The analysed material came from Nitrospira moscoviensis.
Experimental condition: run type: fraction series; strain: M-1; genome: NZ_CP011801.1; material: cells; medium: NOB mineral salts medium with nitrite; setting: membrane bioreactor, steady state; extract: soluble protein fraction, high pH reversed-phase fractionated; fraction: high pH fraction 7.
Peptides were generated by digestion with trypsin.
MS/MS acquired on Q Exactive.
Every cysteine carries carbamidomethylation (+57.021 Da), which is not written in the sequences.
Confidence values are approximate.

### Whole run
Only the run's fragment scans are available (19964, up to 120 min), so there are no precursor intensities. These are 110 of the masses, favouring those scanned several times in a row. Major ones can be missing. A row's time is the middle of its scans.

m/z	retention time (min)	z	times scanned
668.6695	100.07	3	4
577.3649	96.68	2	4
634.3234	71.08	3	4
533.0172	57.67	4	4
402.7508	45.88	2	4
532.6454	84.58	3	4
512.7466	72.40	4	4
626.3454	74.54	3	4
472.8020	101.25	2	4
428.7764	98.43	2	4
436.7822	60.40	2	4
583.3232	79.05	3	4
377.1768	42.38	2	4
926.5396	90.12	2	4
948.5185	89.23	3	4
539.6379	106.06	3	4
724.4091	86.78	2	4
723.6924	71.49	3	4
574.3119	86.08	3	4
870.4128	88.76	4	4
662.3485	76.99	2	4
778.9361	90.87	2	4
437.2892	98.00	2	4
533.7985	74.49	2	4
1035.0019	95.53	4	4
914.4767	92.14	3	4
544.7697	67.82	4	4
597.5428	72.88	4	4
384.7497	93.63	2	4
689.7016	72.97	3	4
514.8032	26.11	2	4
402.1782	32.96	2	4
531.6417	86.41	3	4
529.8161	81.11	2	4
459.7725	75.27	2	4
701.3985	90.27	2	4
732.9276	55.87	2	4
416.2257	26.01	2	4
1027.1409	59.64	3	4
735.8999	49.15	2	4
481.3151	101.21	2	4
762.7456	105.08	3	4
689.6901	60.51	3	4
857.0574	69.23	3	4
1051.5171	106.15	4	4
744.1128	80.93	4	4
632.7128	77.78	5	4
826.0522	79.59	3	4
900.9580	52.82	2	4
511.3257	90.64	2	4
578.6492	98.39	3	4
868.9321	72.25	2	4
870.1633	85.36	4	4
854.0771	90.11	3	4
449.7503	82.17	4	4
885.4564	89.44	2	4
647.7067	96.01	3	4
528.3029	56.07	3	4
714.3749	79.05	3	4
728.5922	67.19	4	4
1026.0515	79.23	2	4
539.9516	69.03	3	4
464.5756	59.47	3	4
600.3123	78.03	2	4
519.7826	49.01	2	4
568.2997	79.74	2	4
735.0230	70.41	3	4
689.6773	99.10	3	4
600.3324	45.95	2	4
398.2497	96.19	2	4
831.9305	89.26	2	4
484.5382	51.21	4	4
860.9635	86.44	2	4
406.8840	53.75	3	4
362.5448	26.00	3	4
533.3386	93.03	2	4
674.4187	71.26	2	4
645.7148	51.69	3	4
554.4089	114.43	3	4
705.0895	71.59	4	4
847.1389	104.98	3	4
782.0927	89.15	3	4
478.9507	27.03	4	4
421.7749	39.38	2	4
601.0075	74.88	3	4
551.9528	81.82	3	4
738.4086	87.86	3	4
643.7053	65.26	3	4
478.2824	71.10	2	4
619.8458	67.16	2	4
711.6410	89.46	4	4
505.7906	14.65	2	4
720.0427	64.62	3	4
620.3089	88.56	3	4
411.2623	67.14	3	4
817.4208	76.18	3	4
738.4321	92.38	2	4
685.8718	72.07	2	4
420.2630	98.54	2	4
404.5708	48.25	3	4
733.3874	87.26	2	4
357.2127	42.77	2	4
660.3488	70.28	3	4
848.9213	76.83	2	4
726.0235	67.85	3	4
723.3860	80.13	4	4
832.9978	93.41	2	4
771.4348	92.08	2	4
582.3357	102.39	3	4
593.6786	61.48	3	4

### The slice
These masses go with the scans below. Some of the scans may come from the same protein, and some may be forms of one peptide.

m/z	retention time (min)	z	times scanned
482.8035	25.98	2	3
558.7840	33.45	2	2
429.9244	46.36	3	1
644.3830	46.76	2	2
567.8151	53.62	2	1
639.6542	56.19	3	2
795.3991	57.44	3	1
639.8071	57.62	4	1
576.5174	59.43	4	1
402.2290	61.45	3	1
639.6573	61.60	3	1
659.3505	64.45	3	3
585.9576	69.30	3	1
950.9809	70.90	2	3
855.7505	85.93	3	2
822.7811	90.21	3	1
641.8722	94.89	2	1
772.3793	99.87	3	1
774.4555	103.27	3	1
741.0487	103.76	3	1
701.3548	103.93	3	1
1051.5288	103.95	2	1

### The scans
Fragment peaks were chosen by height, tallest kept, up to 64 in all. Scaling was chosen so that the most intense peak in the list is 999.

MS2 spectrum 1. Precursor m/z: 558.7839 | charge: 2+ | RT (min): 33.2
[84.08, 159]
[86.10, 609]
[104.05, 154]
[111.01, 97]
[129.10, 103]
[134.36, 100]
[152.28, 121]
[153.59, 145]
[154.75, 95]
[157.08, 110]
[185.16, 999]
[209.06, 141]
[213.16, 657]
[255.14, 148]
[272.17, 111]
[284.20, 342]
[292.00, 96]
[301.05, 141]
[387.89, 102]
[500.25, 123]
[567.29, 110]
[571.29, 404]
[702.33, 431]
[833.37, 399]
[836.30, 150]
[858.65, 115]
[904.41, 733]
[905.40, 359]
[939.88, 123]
Assignments: [(272.17, "y2 +PR"), (500.25, "y4 +NN"), (571.29, "y5 +A"), (702.33, "y6 +M"), (833.37, "y7 +M"), (904.41, "y8 +A"), (213.16, "b2 +VL"), (284.20, "b3 +A"), (255.14, "y2-NH3"), (185.16, "a2"), (86.10, "imm(L/I)"), (104.05, "imm(M)")]
Interpretation: VLAMMANNPR, very strong

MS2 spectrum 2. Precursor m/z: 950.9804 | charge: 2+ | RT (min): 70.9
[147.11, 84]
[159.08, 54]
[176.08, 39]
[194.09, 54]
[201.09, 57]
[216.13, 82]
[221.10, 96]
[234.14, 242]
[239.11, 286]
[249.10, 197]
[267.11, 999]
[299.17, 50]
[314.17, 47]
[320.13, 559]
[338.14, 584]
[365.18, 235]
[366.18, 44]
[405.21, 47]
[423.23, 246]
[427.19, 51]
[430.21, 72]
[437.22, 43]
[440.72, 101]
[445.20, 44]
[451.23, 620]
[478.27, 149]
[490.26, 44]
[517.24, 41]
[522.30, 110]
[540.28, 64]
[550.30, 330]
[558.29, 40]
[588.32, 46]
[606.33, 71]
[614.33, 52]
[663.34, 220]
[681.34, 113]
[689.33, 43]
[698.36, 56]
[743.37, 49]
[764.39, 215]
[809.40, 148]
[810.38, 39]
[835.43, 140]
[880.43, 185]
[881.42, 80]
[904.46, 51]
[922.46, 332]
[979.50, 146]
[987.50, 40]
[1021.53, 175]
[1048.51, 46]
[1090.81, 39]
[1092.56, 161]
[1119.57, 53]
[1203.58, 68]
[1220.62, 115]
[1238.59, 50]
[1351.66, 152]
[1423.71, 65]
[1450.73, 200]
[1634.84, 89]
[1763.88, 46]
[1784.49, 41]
Assignments: [(147.11, "y1 +K"), (234.14, "y2 +S"), (365.18, "y3 +M"), (478.27, "y4 +L"), (606.33, "y5 +Q"), (663.34, "y6 +G"), (764.39, "y7 +T"), (835.43, "y8 +A"), (922.46, "y9 +S"), (1021.53, "y10 +V"), (1092.56, "y11 +A"), (1220.62, "y12 +Q"), (1351.66, "y13 +M"), (1450.73, "y14 +V"), (1634.84, "y16 +AI"), (1763.88, "y17 +E"), (267.11, "b2 +HE"), (338.14, "b3 +A"), (451.23, "b4 +I"), (550.30, "b5 +V"), (681.34, "b6 +M"), (809.40, "b7 +Q"), (880.43, "b8 +A"), (979.50, "b9 +V"), (490.26, "b9²⁺"), (1423.71, "b14"), (216.13, "y2-H2O"), (588.32, "y5-H2O"), (904.46, "y9-H2O"), (1203.58, "y12-NH3"), (249.10, "b2-H2O"), (320.13, "b3-H2O"), (1048.51, "b10-H2O"), (1119.57, "b11-H2O"), (239.11, "a2"), (423.23, "a4"), (522.30, "a5"), (159.08, "internal SA"), (201.09, "internal EA"), (299.17, "internal QAV"), (314.17, "internal EAI"), (430.21, "internal VMQA")]
Interpretation: HEAIVMQAVSATGQLMSK, very strong

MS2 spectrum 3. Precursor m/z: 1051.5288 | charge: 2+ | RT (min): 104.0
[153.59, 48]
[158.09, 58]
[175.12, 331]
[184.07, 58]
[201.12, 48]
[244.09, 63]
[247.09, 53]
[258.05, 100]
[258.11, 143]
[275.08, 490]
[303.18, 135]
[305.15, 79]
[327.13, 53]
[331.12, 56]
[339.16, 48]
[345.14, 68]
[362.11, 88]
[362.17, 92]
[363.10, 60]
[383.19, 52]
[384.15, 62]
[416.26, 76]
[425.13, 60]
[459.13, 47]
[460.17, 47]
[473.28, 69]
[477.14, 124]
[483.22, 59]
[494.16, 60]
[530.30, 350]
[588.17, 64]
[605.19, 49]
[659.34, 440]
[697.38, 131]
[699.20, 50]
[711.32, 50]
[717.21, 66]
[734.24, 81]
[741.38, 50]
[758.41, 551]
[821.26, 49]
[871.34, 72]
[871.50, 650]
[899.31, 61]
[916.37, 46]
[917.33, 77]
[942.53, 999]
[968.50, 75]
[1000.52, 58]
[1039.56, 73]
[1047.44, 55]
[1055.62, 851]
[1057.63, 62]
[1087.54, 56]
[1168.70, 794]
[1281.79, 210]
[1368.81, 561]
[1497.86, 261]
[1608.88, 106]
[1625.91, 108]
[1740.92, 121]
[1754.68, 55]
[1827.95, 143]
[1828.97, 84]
Assignments: [(175.12, "y1 +R"), (303.18, "y2 +Q"), (416.26, "y3 +L"), (530.30, "y4 +N"), (659.34, "y5 +E"), (758.41, "y6 +V"), (871.50, "y7 +L"), (942.53, "y8 +A"), (1055.62, "y9 +L"), (1168.70, "y10 +L"), (1281.79, "y11 +L"), (1368.81, "y12 +S"), (1497.86, "y13 +E"), (1625.91, "y14 +Q"), (1740.92, "y15 +D"), (1827.95, "y16 +S"), (275.08, "b2 +NC"), (362.11, "b3 +S"), (477.14, "b4 +D"), (605.19, "b5 +Q"), (734.24, "b6 +E"), (821.26, "b7 +S"), (1047.44, "b9 +LL"), (158.09, "y1-NH3"), (741.38, "y6-NH3"), (1608.88, "y14-NH3"), (258.05, "b2-NH3"), (459.13, "b4-H2O"), (588.17, "b5-NH3"), (717.21, "b6-NH3"), (917.33, "b8-NH3"), (247.09, "a2"), (201.12, "internal SL"), (244.09, "internal DQ"), (258.11, "internal QE"), (331.12, "internal SDQ"), (363.10, "internal CSD"), (460.17, "internal SDQE")]
Interpretation: NCSDQESLLLALVENLQR, very strong

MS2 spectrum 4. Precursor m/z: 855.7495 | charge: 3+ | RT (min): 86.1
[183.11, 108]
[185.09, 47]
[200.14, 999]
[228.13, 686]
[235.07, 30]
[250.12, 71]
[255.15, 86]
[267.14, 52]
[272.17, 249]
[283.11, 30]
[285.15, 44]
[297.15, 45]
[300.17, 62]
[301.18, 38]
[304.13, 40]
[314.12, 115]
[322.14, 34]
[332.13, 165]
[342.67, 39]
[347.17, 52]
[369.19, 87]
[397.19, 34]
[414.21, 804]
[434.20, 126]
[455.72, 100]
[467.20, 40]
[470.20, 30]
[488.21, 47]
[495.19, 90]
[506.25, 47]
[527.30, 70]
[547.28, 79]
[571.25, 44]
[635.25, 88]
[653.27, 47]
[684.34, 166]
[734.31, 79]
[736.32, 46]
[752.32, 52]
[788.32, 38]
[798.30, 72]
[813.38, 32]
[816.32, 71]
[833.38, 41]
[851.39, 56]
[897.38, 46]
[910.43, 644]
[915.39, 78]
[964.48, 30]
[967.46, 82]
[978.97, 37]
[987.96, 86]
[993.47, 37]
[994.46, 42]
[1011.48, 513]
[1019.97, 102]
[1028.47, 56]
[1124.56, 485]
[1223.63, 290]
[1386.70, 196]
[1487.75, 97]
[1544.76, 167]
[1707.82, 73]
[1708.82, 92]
Assignments: [(347.17, "y3 +GDR"), (434.20, "y4 +S"), (547.28, "y5 +L"), (684.34, "y6 +H"), (342.67, "y6²⁺"), (813.38, "y7 +E"), (910.43, "y8 +P"), (455.72, "y8²⁺"), (1011.48, "y9 +T"), (506.25, "y9²⁺"), (1124.56, "y10 +I"), (1223.63, "y11 +V"), (1386.70, "y12 +Y"), (1487.75, "y13 +T"), (1544.76, "y14 +G"), (1707.82, "y15 +Y"), (1019.97, "y18²⁺ +PSM(ox)"), (228.13, "b2 +NI"), (414.21, "b3 +W"), (527.30, "b4 +I"), (993.47, "y9-H2O"), (994.46, "y9-NH3"), (397.19, "b3-NH3"), (200.14, "a2"), (185.09, "internal PS"), (235.07, "internal SM(ox)"), (272.17, "internal IW-CO"), (300.17, "internal IW"), (304.13, "internal YGT-H2O"), (314.12, "internal PSM(ox)-H2O"), (322.14, "internal YGT"), (332.13, "internal PSM(ox)"), (495.19, "internal PSM(ox)Y"), (1708.82, "y15 isotope")]
Interpretation: NIWIPSM(ox)YGTYVITPEHLSGDR, very strong

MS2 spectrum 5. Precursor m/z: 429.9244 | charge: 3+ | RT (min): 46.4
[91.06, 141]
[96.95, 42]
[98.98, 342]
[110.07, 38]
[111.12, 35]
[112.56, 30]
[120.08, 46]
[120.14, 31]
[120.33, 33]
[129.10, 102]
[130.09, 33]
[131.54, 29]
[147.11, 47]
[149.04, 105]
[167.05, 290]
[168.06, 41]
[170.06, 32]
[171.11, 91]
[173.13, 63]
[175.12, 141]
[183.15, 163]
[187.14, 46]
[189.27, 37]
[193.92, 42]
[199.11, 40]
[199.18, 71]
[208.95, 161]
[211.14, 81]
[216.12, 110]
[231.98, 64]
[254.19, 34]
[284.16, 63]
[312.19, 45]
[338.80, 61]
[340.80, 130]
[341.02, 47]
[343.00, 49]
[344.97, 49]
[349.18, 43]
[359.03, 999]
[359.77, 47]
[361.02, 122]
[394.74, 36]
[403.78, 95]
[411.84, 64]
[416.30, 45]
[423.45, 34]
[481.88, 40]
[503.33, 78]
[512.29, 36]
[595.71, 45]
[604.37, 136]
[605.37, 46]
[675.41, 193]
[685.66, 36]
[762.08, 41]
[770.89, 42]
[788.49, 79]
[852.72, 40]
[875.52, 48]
Assignments: [(175.12, "y1 +R"), (416.30, "y3 +LK"), (503.33, "y4 +S"), (604.37, "y5 +T"), (675.41, "y6 +A"), (788.49, "y7 +I"), (394.74, "y7²⁺"), (875.52, "y8 +S"), (199.11, "b2 +TP"), (312.19, "b3 +L"), (171.11, "a2")]
Interpretation: TPLTSIATSLKR, very strong

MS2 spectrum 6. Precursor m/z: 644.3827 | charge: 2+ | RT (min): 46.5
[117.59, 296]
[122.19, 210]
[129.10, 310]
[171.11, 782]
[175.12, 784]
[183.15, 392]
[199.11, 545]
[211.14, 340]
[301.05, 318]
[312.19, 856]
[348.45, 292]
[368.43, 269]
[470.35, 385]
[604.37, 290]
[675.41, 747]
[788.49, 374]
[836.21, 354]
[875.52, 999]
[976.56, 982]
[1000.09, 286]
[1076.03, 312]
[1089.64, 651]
The same neutral mass as scan 5, in a different charge state and at about the same time. Shared peaks include scan 5's b2, b3, y1, y5, y6, y7 and y8.
Assignments: [(175.12, "y1 +R"), (604.37, "y5"), (675.41, "y6 +A"), (788.49, "y7 +I"), (875.52, "y8 +S"), (976.56, "y9 +T"), (1089.64, "y10 +L"), (199.11, "b2 +TP"), (312.19, "b3 +L"), (171.11, "a2"), (183.15, "internal PL-CO"), (211.14, "internal PL")]
Interpretation: TPLTSIATSLKR, very strong

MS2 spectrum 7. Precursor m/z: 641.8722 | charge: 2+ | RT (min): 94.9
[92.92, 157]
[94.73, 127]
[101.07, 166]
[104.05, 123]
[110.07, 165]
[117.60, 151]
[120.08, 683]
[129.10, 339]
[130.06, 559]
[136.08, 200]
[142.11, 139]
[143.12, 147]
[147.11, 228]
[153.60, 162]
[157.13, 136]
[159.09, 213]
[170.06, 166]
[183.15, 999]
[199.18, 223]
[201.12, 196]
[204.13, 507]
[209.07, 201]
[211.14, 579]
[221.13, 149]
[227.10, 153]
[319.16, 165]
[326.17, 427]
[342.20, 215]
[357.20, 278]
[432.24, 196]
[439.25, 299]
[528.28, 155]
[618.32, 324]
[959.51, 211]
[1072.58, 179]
Assignments: [(147.11, "y1 +K"), (204.13, "y2 +G"), (319.16, "y3 +D"), (432.24, "y4 +L"), (618.32, "y5 +W"), (959.51, "y8 +DLI"), (211.14, "b2 +IP"), (439.25, "b4 +LD"), (129.10, "y1-H2O"), (357.20, "y6-H2O²⁺"), (183.15, "a2"), (326.17, "internal PLD"), (342.20, "internal LDL"), (528.28, "internal DLIW"), (159.09, "imm(W)")]
Interpretation: IPLDLIWLDGK, very strong

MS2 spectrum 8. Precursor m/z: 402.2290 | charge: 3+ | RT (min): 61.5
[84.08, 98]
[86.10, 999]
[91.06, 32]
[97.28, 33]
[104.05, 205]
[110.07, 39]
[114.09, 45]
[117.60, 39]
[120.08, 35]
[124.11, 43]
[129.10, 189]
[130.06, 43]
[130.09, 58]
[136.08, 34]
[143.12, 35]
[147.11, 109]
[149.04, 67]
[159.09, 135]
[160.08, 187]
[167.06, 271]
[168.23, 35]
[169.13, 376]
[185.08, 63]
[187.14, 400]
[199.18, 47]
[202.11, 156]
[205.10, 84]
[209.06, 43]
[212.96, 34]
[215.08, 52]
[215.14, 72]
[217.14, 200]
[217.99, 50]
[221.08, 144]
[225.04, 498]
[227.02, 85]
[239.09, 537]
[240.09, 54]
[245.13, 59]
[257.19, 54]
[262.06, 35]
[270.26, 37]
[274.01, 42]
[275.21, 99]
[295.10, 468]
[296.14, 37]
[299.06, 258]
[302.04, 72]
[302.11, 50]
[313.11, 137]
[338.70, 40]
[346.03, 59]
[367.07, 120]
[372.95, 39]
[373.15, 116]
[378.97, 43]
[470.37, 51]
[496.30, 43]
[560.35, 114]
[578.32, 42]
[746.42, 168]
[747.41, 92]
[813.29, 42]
Assignments: [(147.11, "y1 +K"), (275.21, "y2 +K"), (560.35, "y4 +WV"), (746.42, "y6 +AD"), (245.13, "b2 +IM"), (129.10, "y1-H2O"), (130.09, "y1-NH3"), (217.14, "a2"), (373.15, "internal ADW"), (84.08, "imm(K-NH3)"), (86.10, "imm(L/I)"), (104.05, "imm(M)"), (159.09, "imm(W)")]
Interpretation: IMTLADWVKK, very strong

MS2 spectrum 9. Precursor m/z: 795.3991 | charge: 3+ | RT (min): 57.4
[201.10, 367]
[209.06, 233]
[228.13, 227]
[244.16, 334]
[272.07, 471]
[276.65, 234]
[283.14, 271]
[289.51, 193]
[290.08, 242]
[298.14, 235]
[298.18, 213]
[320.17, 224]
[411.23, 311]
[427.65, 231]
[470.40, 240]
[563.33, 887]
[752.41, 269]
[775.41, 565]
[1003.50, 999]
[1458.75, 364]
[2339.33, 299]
Assignments: [(244.16, "y2 +PK"), (563.33, "y4 +YR"), (775.41, "y6 +PD"), (1003.50, "y8 +PM"), (290.08, "b2 +EC"), (272.07, "b2-H2O"), (228.13, "internal VQ"), (283.14, "internal QPG"), (320.17, "internal YR"), (411.23, "internal PGQK")]
Interpretation: ECVQPGQKPMLIPMPDYRPK, strong

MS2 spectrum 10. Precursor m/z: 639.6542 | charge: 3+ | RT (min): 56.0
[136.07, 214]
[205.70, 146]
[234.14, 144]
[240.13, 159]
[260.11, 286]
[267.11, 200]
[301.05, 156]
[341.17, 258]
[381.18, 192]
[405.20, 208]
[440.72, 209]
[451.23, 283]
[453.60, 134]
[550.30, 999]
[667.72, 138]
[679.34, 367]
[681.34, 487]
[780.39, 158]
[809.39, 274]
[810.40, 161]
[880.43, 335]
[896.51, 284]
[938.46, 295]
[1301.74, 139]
Compared with scan 2, the neutral mass is about 15.99 Da heavier. The peaks in common include scan 2's b2, b4, b5, b6, b7, b8 and y2. Moved by the same mass: scan 2's y3 to 381.18, y6 to 679.34, y7 to 780.39, y9 to 938.46.
Assignments: [(234.14, "y2 +SK"), (381.18, "y3 +M(ox)"), (679.34, "y6 +GQL"), (780.39, "y7 +T"), (938.46, "y9 +SA"), (267.11, "b2 +HE"), (451.23, "b4 +AI"), (550.30, "b5 +V"), (681.34, "b6 +M"), (341.17, "b6²⁺"), (809.39, "b7 +Q"), (405.20, "b7²⁺"), (880.43, "b8 +A"), (440.72, "b8²⁺"), (260.11, "internal MQ")]
Interpretation: HEAIVMQAVSATGQLM(ox)SK, very strong

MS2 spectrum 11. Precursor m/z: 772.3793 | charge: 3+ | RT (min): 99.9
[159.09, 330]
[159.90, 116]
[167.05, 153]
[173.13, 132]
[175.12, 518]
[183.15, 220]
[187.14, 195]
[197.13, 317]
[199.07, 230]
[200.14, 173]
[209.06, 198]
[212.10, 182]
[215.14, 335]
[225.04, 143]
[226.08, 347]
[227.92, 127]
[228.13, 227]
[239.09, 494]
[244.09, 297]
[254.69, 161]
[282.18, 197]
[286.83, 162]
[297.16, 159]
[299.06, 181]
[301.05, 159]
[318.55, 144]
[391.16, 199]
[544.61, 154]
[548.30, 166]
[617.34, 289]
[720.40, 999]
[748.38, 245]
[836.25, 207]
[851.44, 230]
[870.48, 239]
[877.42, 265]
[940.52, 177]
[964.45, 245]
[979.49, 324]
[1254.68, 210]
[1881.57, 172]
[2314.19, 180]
Assignments: [(175.12, "y1 +R"), (720.40, "y6"), (851.44, "y7 +M"), (979.49, "y8 +Q"), (617.34, "b5"), (748.38, "b6 +M"), (877.42, "b7 +E"), (964.45, "b8 +S")]
Interpretation: RM(ox)VTLMESIEEQMPTSLFR via the M+1 peak, strong

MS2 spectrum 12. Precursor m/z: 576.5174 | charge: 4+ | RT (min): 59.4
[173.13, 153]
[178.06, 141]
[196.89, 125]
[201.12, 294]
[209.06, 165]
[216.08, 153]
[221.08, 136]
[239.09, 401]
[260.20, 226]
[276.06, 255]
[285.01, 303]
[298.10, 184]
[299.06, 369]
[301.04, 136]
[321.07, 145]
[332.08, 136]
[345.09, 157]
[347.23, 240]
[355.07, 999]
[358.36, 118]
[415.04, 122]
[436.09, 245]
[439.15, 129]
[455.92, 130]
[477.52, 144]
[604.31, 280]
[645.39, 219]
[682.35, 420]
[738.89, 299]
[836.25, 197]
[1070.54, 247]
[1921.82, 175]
Assignments: [(260.20, "y2 +LK"), (347.23, "y3 +S"), (645.39, "y6 +ANL"), (1070.54, "y9 +CHQ"), (604.31, "y10²⁺ +H"), (682.35, "y12²⁺ +GV"), (738.89, "y13²⁺ +I"), (201.12, "a2"), (436.09, "internal DCC"), (439.15, "internal CMF")]
Interpretation: IDCCMFIGVHCHQANLSLK, strong

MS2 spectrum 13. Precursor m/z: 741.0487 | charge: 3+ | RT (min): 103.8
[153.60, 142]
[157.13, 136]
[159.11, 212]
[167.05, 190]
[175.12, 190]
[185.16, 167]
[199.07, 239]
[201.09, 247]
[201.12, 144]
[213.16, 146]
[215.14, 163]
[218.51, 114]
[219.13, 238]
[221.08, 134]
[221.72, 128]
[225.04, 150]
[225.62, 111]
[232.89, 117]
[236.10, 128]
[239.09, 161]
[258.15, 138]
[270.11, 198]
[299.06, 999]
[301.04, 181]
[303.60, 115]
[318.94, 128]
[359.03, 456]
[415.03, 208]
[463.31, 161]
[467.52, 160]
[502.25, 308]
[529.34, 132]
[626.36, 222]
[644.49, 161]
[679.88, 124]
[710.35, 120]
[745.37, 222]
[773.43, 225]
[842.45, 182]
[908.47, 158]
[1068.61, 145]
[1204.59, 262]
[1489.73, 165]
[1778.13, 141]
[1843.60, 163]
Assignments: [(219.13, "y2 +LS"), (213.16, "b2 +IV"), (463.31, "b4 +IH"), (626.36, "b5 +Y"), (773.43, "b6 +F"), (1204.59, "b10"), (1489.73, "b13 +LDG"), (745.37, "b13²⁺"), (201.12, "y2-H2O"), (842.45, "b7-H2O"), (185.16, "a2")]
Interpretation: IVIHYFSSQELDGLAESLLS, strong

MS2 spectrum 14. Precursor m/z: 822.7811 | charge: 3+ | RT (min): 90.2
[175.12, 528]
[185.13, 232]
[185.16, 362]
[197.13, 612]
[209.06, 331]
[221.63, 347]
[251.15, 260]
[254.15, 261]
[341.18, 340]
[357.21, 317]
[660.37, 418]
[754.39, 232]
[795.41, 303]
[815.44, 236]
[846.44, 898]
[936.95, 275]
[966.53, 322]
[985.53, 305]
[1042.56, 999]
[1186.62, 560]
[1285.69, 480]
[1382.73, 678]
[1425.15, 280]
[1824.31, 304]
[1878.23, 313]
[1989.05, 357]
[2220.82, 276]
Assignments: [(175.12, "y1 +R"), (660.37, "y6"), (846.44, "y7 +W"), (1042.56, "y9 +PV"), (1186.62, "y11 +GS"), (1285.69, "y12 +V"), (1382.73, "y13 +P"), (357.21, "b4"), (966.53, "b11-H2O"), (185.16, "a2"), (197.13, "internal VP"), (254.15, "internal PVG"), (341.18, "internal PVGS")]
Interpretation: LVSGLVGEAGTVPVGSPVWGETVVR via the M+1 peak, strong

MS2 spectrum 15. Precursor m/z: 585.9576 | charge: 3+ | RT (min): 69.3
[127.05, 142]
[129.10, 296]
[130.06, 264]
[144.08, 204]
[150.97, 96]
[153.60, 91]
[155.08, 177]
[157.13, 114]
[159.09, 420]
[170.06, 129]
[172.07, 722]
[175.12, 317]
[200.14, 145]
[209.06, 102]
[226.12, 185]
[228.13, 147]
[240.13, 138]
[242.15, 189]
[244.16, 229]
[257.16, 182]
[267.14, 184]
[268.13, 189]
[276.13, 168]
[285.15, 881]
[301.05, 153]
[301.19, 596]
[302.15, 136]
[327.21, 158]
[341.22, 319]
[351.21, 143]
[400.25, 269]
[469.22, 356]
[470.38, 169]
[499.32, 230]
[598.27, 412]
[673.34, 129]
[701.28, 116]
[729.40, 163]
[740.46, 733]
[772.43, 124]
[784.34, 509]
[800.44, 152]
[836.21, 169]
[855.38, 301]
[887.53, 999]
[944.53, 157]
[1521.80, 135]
Assignments: [(175.12, "y1 +R"), (469.22, "y3 +YM"), (598.27, "y4 +E"), (784.34, "y5 +W"), (855.38, "y6 +A"), (327.21, "b3 +LGR"), (729.40, "b7"), (800.44, "b8 +A"), (159.09, "imm(W)")]
Interpretation: LGRPGTFATAWEYMR, very strong
Apparently also in the isolation window: NGLFGAIVVGPK (2+, m/z 586.34): b2 172.07, y2 244.16, b3 285.15, y3 301.19, y4 400.25, y5 499.32, y8 740.46, b8 772.43, y9 887.53

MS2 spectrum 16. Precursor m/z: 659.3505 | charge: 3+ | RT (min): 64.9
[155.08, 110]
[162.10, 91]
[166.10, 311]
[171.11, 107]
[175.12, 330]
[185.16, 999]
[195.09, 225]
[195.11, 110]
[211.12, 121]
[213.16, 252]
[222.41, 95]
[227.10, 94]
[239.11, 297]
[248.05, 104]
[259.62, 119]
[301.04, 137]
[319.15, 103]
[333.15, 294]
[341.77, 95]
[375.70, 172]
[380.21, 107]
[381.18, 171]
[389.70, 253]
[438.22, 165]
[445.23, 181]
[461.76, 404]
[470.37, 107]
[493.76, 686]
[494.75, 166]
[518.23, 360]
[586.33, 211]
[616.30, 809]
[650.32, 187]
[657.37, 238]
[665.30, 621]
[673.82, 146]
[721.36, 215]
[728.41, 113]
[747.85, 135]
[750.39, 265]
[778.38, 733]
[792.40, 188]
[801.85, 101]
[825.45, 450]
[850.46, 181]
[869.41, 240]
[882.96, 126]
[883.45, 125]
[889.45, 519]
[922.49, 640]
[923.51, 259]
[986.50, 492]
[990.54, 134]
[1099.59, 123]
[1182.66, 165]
Assignments: [(175.12, "y1 +R"), (650.32, "y6"), (721.36, "y7 +A"), (792.40, "y8 +A"), (889.45, "y9 +P"), (445.23, "y9²⁺"), (986.50, "y10 +P"), (493.76, "y10²⁺"), (1099.59, "y11 +L"), (213.16, "b2 +VL"), (990.54, "b9"), (586.33, "y6-CH4SO"), (657.37, "y7-CH4SO"), (825.45, "y9-CH4SO"), (461.76, "y10-CH4SO²⁺"), (1182.66, "y12-CH4SO"), (185.16, "a2"), (381.18, "internal PGPE"), (518.23, "internal PGPEH"), (665.30, "internal PGPEHF")]
Interpretation: VLPGPEHFLPPAAASM(ox)GIR, strong

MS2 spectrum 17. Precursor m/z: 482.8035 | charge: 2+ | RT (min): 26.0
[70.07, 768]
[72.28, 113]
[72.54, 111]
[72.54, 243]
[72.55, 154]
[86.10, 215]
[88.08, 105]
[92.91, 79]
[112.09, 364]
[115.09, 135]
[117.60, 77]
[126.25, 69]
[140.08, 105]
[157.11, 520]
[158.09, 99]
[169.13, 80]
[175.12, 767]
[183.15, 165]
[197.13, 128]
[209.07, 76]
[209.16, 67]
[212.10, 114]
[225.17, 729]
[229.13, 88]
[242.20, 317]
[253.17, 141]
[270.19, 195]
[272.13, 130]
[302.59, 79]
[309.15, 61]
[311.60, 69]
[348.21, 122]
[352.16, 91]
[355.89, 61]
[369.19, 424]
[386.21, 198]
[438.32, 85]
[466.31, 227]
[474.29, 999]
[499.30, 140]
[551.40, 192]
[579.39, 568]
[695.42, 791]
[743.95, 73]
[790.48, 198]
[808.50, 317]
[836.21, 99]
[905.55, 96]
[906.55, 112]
Assignments: [(175.12, "y1 +R"), (386.21, "y3 +PN"), (499.30, "y4 +L"), (695.42, "y6 +PV"), (348.21, "y6²⁺"), (808.50, "y7 +I"), (270.19, "b2 +RI"), (466.31, "b4 +PV"), (579.39, "b5 +L"), (790.48, "b7 +PN"), (157.11, "y1-H2O"), (158.09, "y1-NH3"), (272.13, "y2-NH3"), (369.19, "y3-NH3"), (253.17, "b2-NH3"), (242.20, "a2"), (551.40, "a5"), (474.29, "precursor-NH3²⁺"), (169.13, "internal PV-CO"), (197.13, "internal PV"), (212.10, "internal PN"), (70.07, "imm(P)"), (86.10, "imm(L/I)"), (112.09, "imm(R-NH3)")]
Interpretation: RIPVLPNR, very strong

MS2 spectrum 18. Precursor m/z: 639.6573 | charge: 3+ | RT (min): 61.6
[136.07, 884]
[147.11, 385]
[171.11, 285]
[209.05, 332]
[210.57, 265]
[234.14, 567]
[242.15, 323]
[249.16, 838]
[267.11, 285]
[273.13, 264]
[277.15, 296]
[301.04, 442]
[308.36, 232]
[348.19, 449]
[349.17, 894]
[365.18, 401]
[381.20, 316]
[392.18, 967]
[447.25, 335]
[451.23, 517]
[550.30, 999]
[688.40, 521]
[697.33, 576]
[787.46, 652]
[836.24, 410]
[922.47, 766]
The same precursor as scan 10, but 6 min later. A modification may sit on another residue here, which would move the fragments between the two sites. Recurring here: that scan's b2, b4, b5 and y2.
Assignments: [(147.11, "y1 +K"), (234.14, "y2 +S"), (365.18, "y3 +M"), (922.47, "y9"), (267.11, "b2 +HE"), (451.23, "b4 +AI"), (550.30, "b5 +V"), (697.33, "b6 +M(ox)"), (349.17, "b6²⁺"), (171.11, "internal AV"), (242.15, "internal QL")]
Interpretation: HEAIVM(ox)QAVSATGQLMSK, strong

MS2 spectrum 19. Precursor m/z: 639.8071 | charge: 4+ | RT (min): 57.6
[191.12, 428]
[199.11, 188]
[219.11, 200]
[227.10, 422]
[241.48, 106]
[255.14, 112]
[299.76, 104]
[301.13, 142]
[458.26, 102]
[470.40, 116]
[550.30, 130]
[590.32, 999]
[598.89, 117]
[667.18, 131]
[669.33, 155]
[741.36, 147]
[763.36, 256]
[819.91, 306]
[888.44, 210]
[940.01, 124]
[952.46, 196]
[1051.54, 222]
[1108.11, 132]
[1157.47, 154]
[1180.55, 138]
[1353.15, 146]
Assignments: [(590.32, "y10²⁺"), (763.36, "y13²⁺ +ACD"), (819.91, "y14²⁺ +L"), (888.44, "y15²⁺ +H"), (219.11, "b2 +FA"), (255.14, "y2-NH3"), (191.12, "a2")]
Interpretation: FADALCTHLACDPQRPMAQVPR via the M+2 peak, weak

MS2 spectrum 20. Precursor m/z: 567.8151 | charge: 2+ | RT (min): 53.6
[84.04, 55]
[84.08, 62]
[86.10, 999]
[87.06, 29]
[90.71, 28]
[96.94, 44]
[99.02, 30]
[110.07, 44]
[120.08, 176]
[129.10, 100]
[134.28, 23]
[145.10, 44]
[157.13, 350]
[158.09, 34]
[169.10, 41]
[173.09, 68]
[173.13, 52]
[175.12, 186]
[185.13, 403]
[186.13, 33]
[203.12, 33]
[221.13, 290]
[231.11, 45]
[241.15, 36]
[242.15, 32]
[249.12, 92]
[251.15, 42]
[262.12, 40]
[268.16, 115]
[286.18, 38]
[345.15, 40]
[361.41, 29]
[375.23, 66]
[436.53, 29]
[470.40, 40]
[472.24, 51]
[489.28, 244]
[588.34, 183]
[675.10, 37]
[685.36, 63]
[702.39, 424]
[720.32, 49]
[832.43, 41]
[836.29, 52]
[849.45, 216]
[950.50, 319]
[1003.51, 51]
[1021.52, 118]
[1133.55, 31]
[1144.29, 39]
Assignments: [(175.12, "y1 +R"), (375.23, "y3 +SL"), (489.28, "y4 +N"), (588.34, "y5 +V"), (702.39, "y6 +N"), (849.45, "y7 +F"), (950.50, "y8 +T"), (185.13, "b2 +IA"), (286.18, "b3 +T"), (158.09, "y1-NH3"), (472.24, "y4-NH3"), (685.36, "y6-NH3"), (832.43, "y7-NH3"), (268.16, "b3-H2O"), (157.13, "a2"), (145.10, "internal AT-CO"), (173.09, "internal AT"), (221.13, "internal TF-CO"), (231.11, "internal TF-H2O"), (249.12, "internal TF"), (262.12, "internal FN"), (86.10, "imm(L/I)"), (87.06, "imm(N)"), (120.08, "imm(F)")]
Interpretation: IATFNVNSLR, very strong

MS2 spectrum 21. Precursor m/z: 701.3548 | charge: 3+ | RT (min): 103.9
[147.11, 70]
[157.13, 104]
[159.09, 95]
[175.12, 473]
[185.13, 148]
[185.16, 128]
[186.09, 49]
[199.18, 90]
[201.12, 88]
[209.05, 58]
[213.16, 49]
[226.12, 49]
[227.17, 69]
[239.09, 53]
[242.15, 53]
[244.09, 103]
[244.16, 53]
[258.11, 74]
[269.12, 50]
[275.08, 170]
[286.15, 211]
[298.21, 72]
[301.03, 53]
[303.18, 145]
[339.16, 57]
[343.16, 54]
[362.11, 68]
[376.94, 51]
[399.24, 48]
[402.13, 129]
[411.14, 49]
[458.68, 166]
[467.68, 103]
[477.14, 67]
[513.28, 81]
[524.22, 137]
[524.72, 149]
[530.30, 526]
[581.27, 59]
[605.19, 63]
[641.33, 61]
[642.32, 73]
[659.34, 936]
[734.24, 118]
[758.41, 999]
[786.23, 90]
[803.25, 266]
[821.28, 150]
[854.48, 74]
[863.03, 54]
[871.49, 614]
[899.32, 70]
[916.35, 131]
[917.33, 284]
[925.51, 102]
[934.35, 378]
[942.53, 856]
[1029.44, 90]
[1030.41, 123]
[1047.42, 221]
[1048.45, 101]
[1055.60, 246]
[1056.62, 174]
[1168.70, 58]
Same neutral mass as scan 3, in a different charge state and at about the same time. Recurring here: scan 3's y1, y2, y4, y5, y6, y7, y8 and y10.
Assignments: [(175.12, "y1 +R"), (303.18, "y2 +Q"), (530.30, "y4 +NL"), (659.34, "y5 +E"), (758.41, "y6 +V"), (871.49, "y7 +L"), (942.53, "y8 +A"), (1168.70, "y10 +LL"), (275.08, "b2 +NC"), (362.11, "b3 +S"), (477.14, "b4 +D"), (605.19, "b5 +Q"), (734.24, "b6 +E"), (821.28, "b7 +S"), (934.35, "b8 +L"), (1047.42, "b9 +L"), (286.15, "y2-NH3"), (399.24, "y3-NH3"), (513.28, "y4-NH3"), (641.33, "y5-H2O"), (642.32, "y5-NH3"), (925.51, "y8-NH3"), (803.25, "b7-H2O"), (916.35, "b8-H2O"), (917.33, "b8-NH3"), (1030.41, "b9-NH3"), (157.13, "internal LA-CO"), (185.13, "internal LA"), (185.16, "internal LV-CO"), (199.18, "internal LL-CO"), (201.12, "internal SL"), (213.16, "internal LV"), (227.17, "internal LL"), (242.15, "internal LQ"), (244.09, "internal DQ"), (258.11, "internal QE"), (298.21, "internal LLA"), (343.16, "internal VEN")]
Interpretation: NCSDQESLLLALVENLQR, very strong

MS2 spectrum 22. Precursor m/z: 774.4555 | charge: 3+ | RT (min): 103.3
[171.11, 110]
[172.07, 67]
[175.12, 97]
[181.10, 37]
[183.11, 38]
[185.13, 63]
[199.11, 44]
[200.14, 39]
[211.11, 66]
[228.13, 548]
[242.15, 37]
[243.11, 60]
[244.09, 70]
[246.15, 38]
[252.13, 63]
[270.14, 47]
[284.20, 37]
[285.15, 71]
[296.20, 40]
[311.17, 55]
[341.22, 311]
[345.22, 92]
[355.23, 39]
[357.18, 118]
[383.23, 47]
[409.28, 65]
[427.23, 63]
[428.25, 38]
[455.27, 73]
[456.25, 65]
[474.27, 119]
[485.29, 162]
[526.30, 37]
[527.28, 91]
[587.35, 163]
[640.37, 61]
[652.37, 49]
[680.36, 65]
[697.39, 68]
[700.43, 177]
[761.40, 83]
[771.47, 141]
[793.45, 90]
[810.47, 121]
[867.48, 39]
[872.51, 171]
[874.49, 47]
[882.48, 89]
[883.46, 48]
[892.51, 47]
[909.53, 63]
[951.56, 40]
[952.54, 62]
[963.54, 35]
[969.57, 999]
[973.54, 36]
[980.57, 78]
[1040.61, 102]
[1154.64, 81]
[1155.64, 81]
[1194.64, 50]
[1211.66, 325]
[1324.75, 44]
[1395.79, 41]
Assignments: no ion series assigned
Interpretation: not identified

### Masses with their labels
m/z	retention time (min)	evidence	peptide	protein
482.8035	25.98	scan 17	RIPVLPNR	ispG
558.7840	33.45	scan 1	VLAMMANNPR	dabA
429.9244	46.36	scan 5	TPLTSIATSLKR	HTH HARE-type domain-containing protein (A0A0K2G697)
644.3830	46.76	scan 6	TPLTSIATSLKR	HTH HARE-type domain-containing protein (A0A0K2G697)
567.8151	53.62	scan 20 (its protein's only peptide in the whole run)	IATFNVNSLR	xthA (rests on one peptide)
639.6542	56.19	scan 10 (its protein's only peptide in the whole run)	HEAIVMQAVSATGQLM(ox)SK	porE (rests on one peptide)
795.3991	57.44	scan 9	ECVQPGQKPMLIPMPDYRPK	porD
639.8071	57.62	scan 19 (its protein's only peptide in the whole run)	FADALCTHLACDPQRPMAQVPR via the M+2 peak (uncertain)	Putative Oxidoreductase with FAD/NAD(P)-binding domain (A0A0K2GJ98), if the peptide is right (rests on one peptide)
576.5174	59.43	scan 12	IDCCMFIGVHCHQANLSLK	porD
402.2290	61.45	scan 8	IMTLADWVKK	porD
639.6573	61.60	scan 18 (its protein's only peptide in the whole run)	HEAIVM(ox)QAVSATGQLMSK	porE (rests on one peptide)
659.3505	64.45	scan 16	VLPGPEHFLPPAAASM(ox)GIR	porD
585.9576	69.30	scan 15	LGRPGTFATAWEYMR	dabA
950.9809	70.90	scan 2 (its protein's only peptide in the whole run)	HEAIVMQAVSATGQLMSK	porE (rests on one peptide)
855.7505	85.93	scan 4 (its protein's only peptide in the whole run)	NIWIPSM(ox)YGTYVITPEHLSGDR	Uncharacterized protein (A0A0K2G6M7) (rests on one peptide)
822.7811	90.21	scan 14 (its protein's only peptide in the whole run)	LVSGLVGEAGTVPVGSPVWGETVVR via the M+1 peak	Malto-oligosyltrehalose synthase (A0A0K2GH20) (rests on one peptide)
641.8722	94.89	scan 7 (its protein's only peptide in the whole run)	IPLDLIWLDGK	DUF192 domain-containing protein (A0A0K2GGN8) (rests on one peptide)
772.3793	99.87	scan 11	RM(ox)VTLMESIEEQMPTSLFR via the M+1 peak	Cell division protein ZapA (A0A0K2GIV8)
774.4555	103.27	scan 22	unknown	-
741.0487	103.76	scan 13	IVIHYFSSQELDGLAESLLS	parB
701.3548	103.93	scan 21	NCSDQESLLLALVENLQR	parB
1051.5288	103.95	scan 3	NCSDQESLLLALVENLQR	parB

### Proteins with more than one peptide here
- Scans 1 and 15: 2 peptides of Probable inorganic carbon transporter subunit DabA (dabA, A0A0K2GK39). These scans cover residues 332-346 and 794-803 of its 1079 residues.
- Scans 3, 13 and 21: 2 peptides of Chromosomal partitioning protein ParB (parB, A0A0K2G720). These scans cover residues 104-121 and 263-282 of its 282 residues.
- Scans 8, 9, 12 and 16: 4 peptides of Pyruvate:ferredoxin oxidoreductase delta subunit (PorD) (porD, A0A0K2G8I3). These scans cover residues 6-24, 89-108, 132-150 and 184-193 of its 210 residues.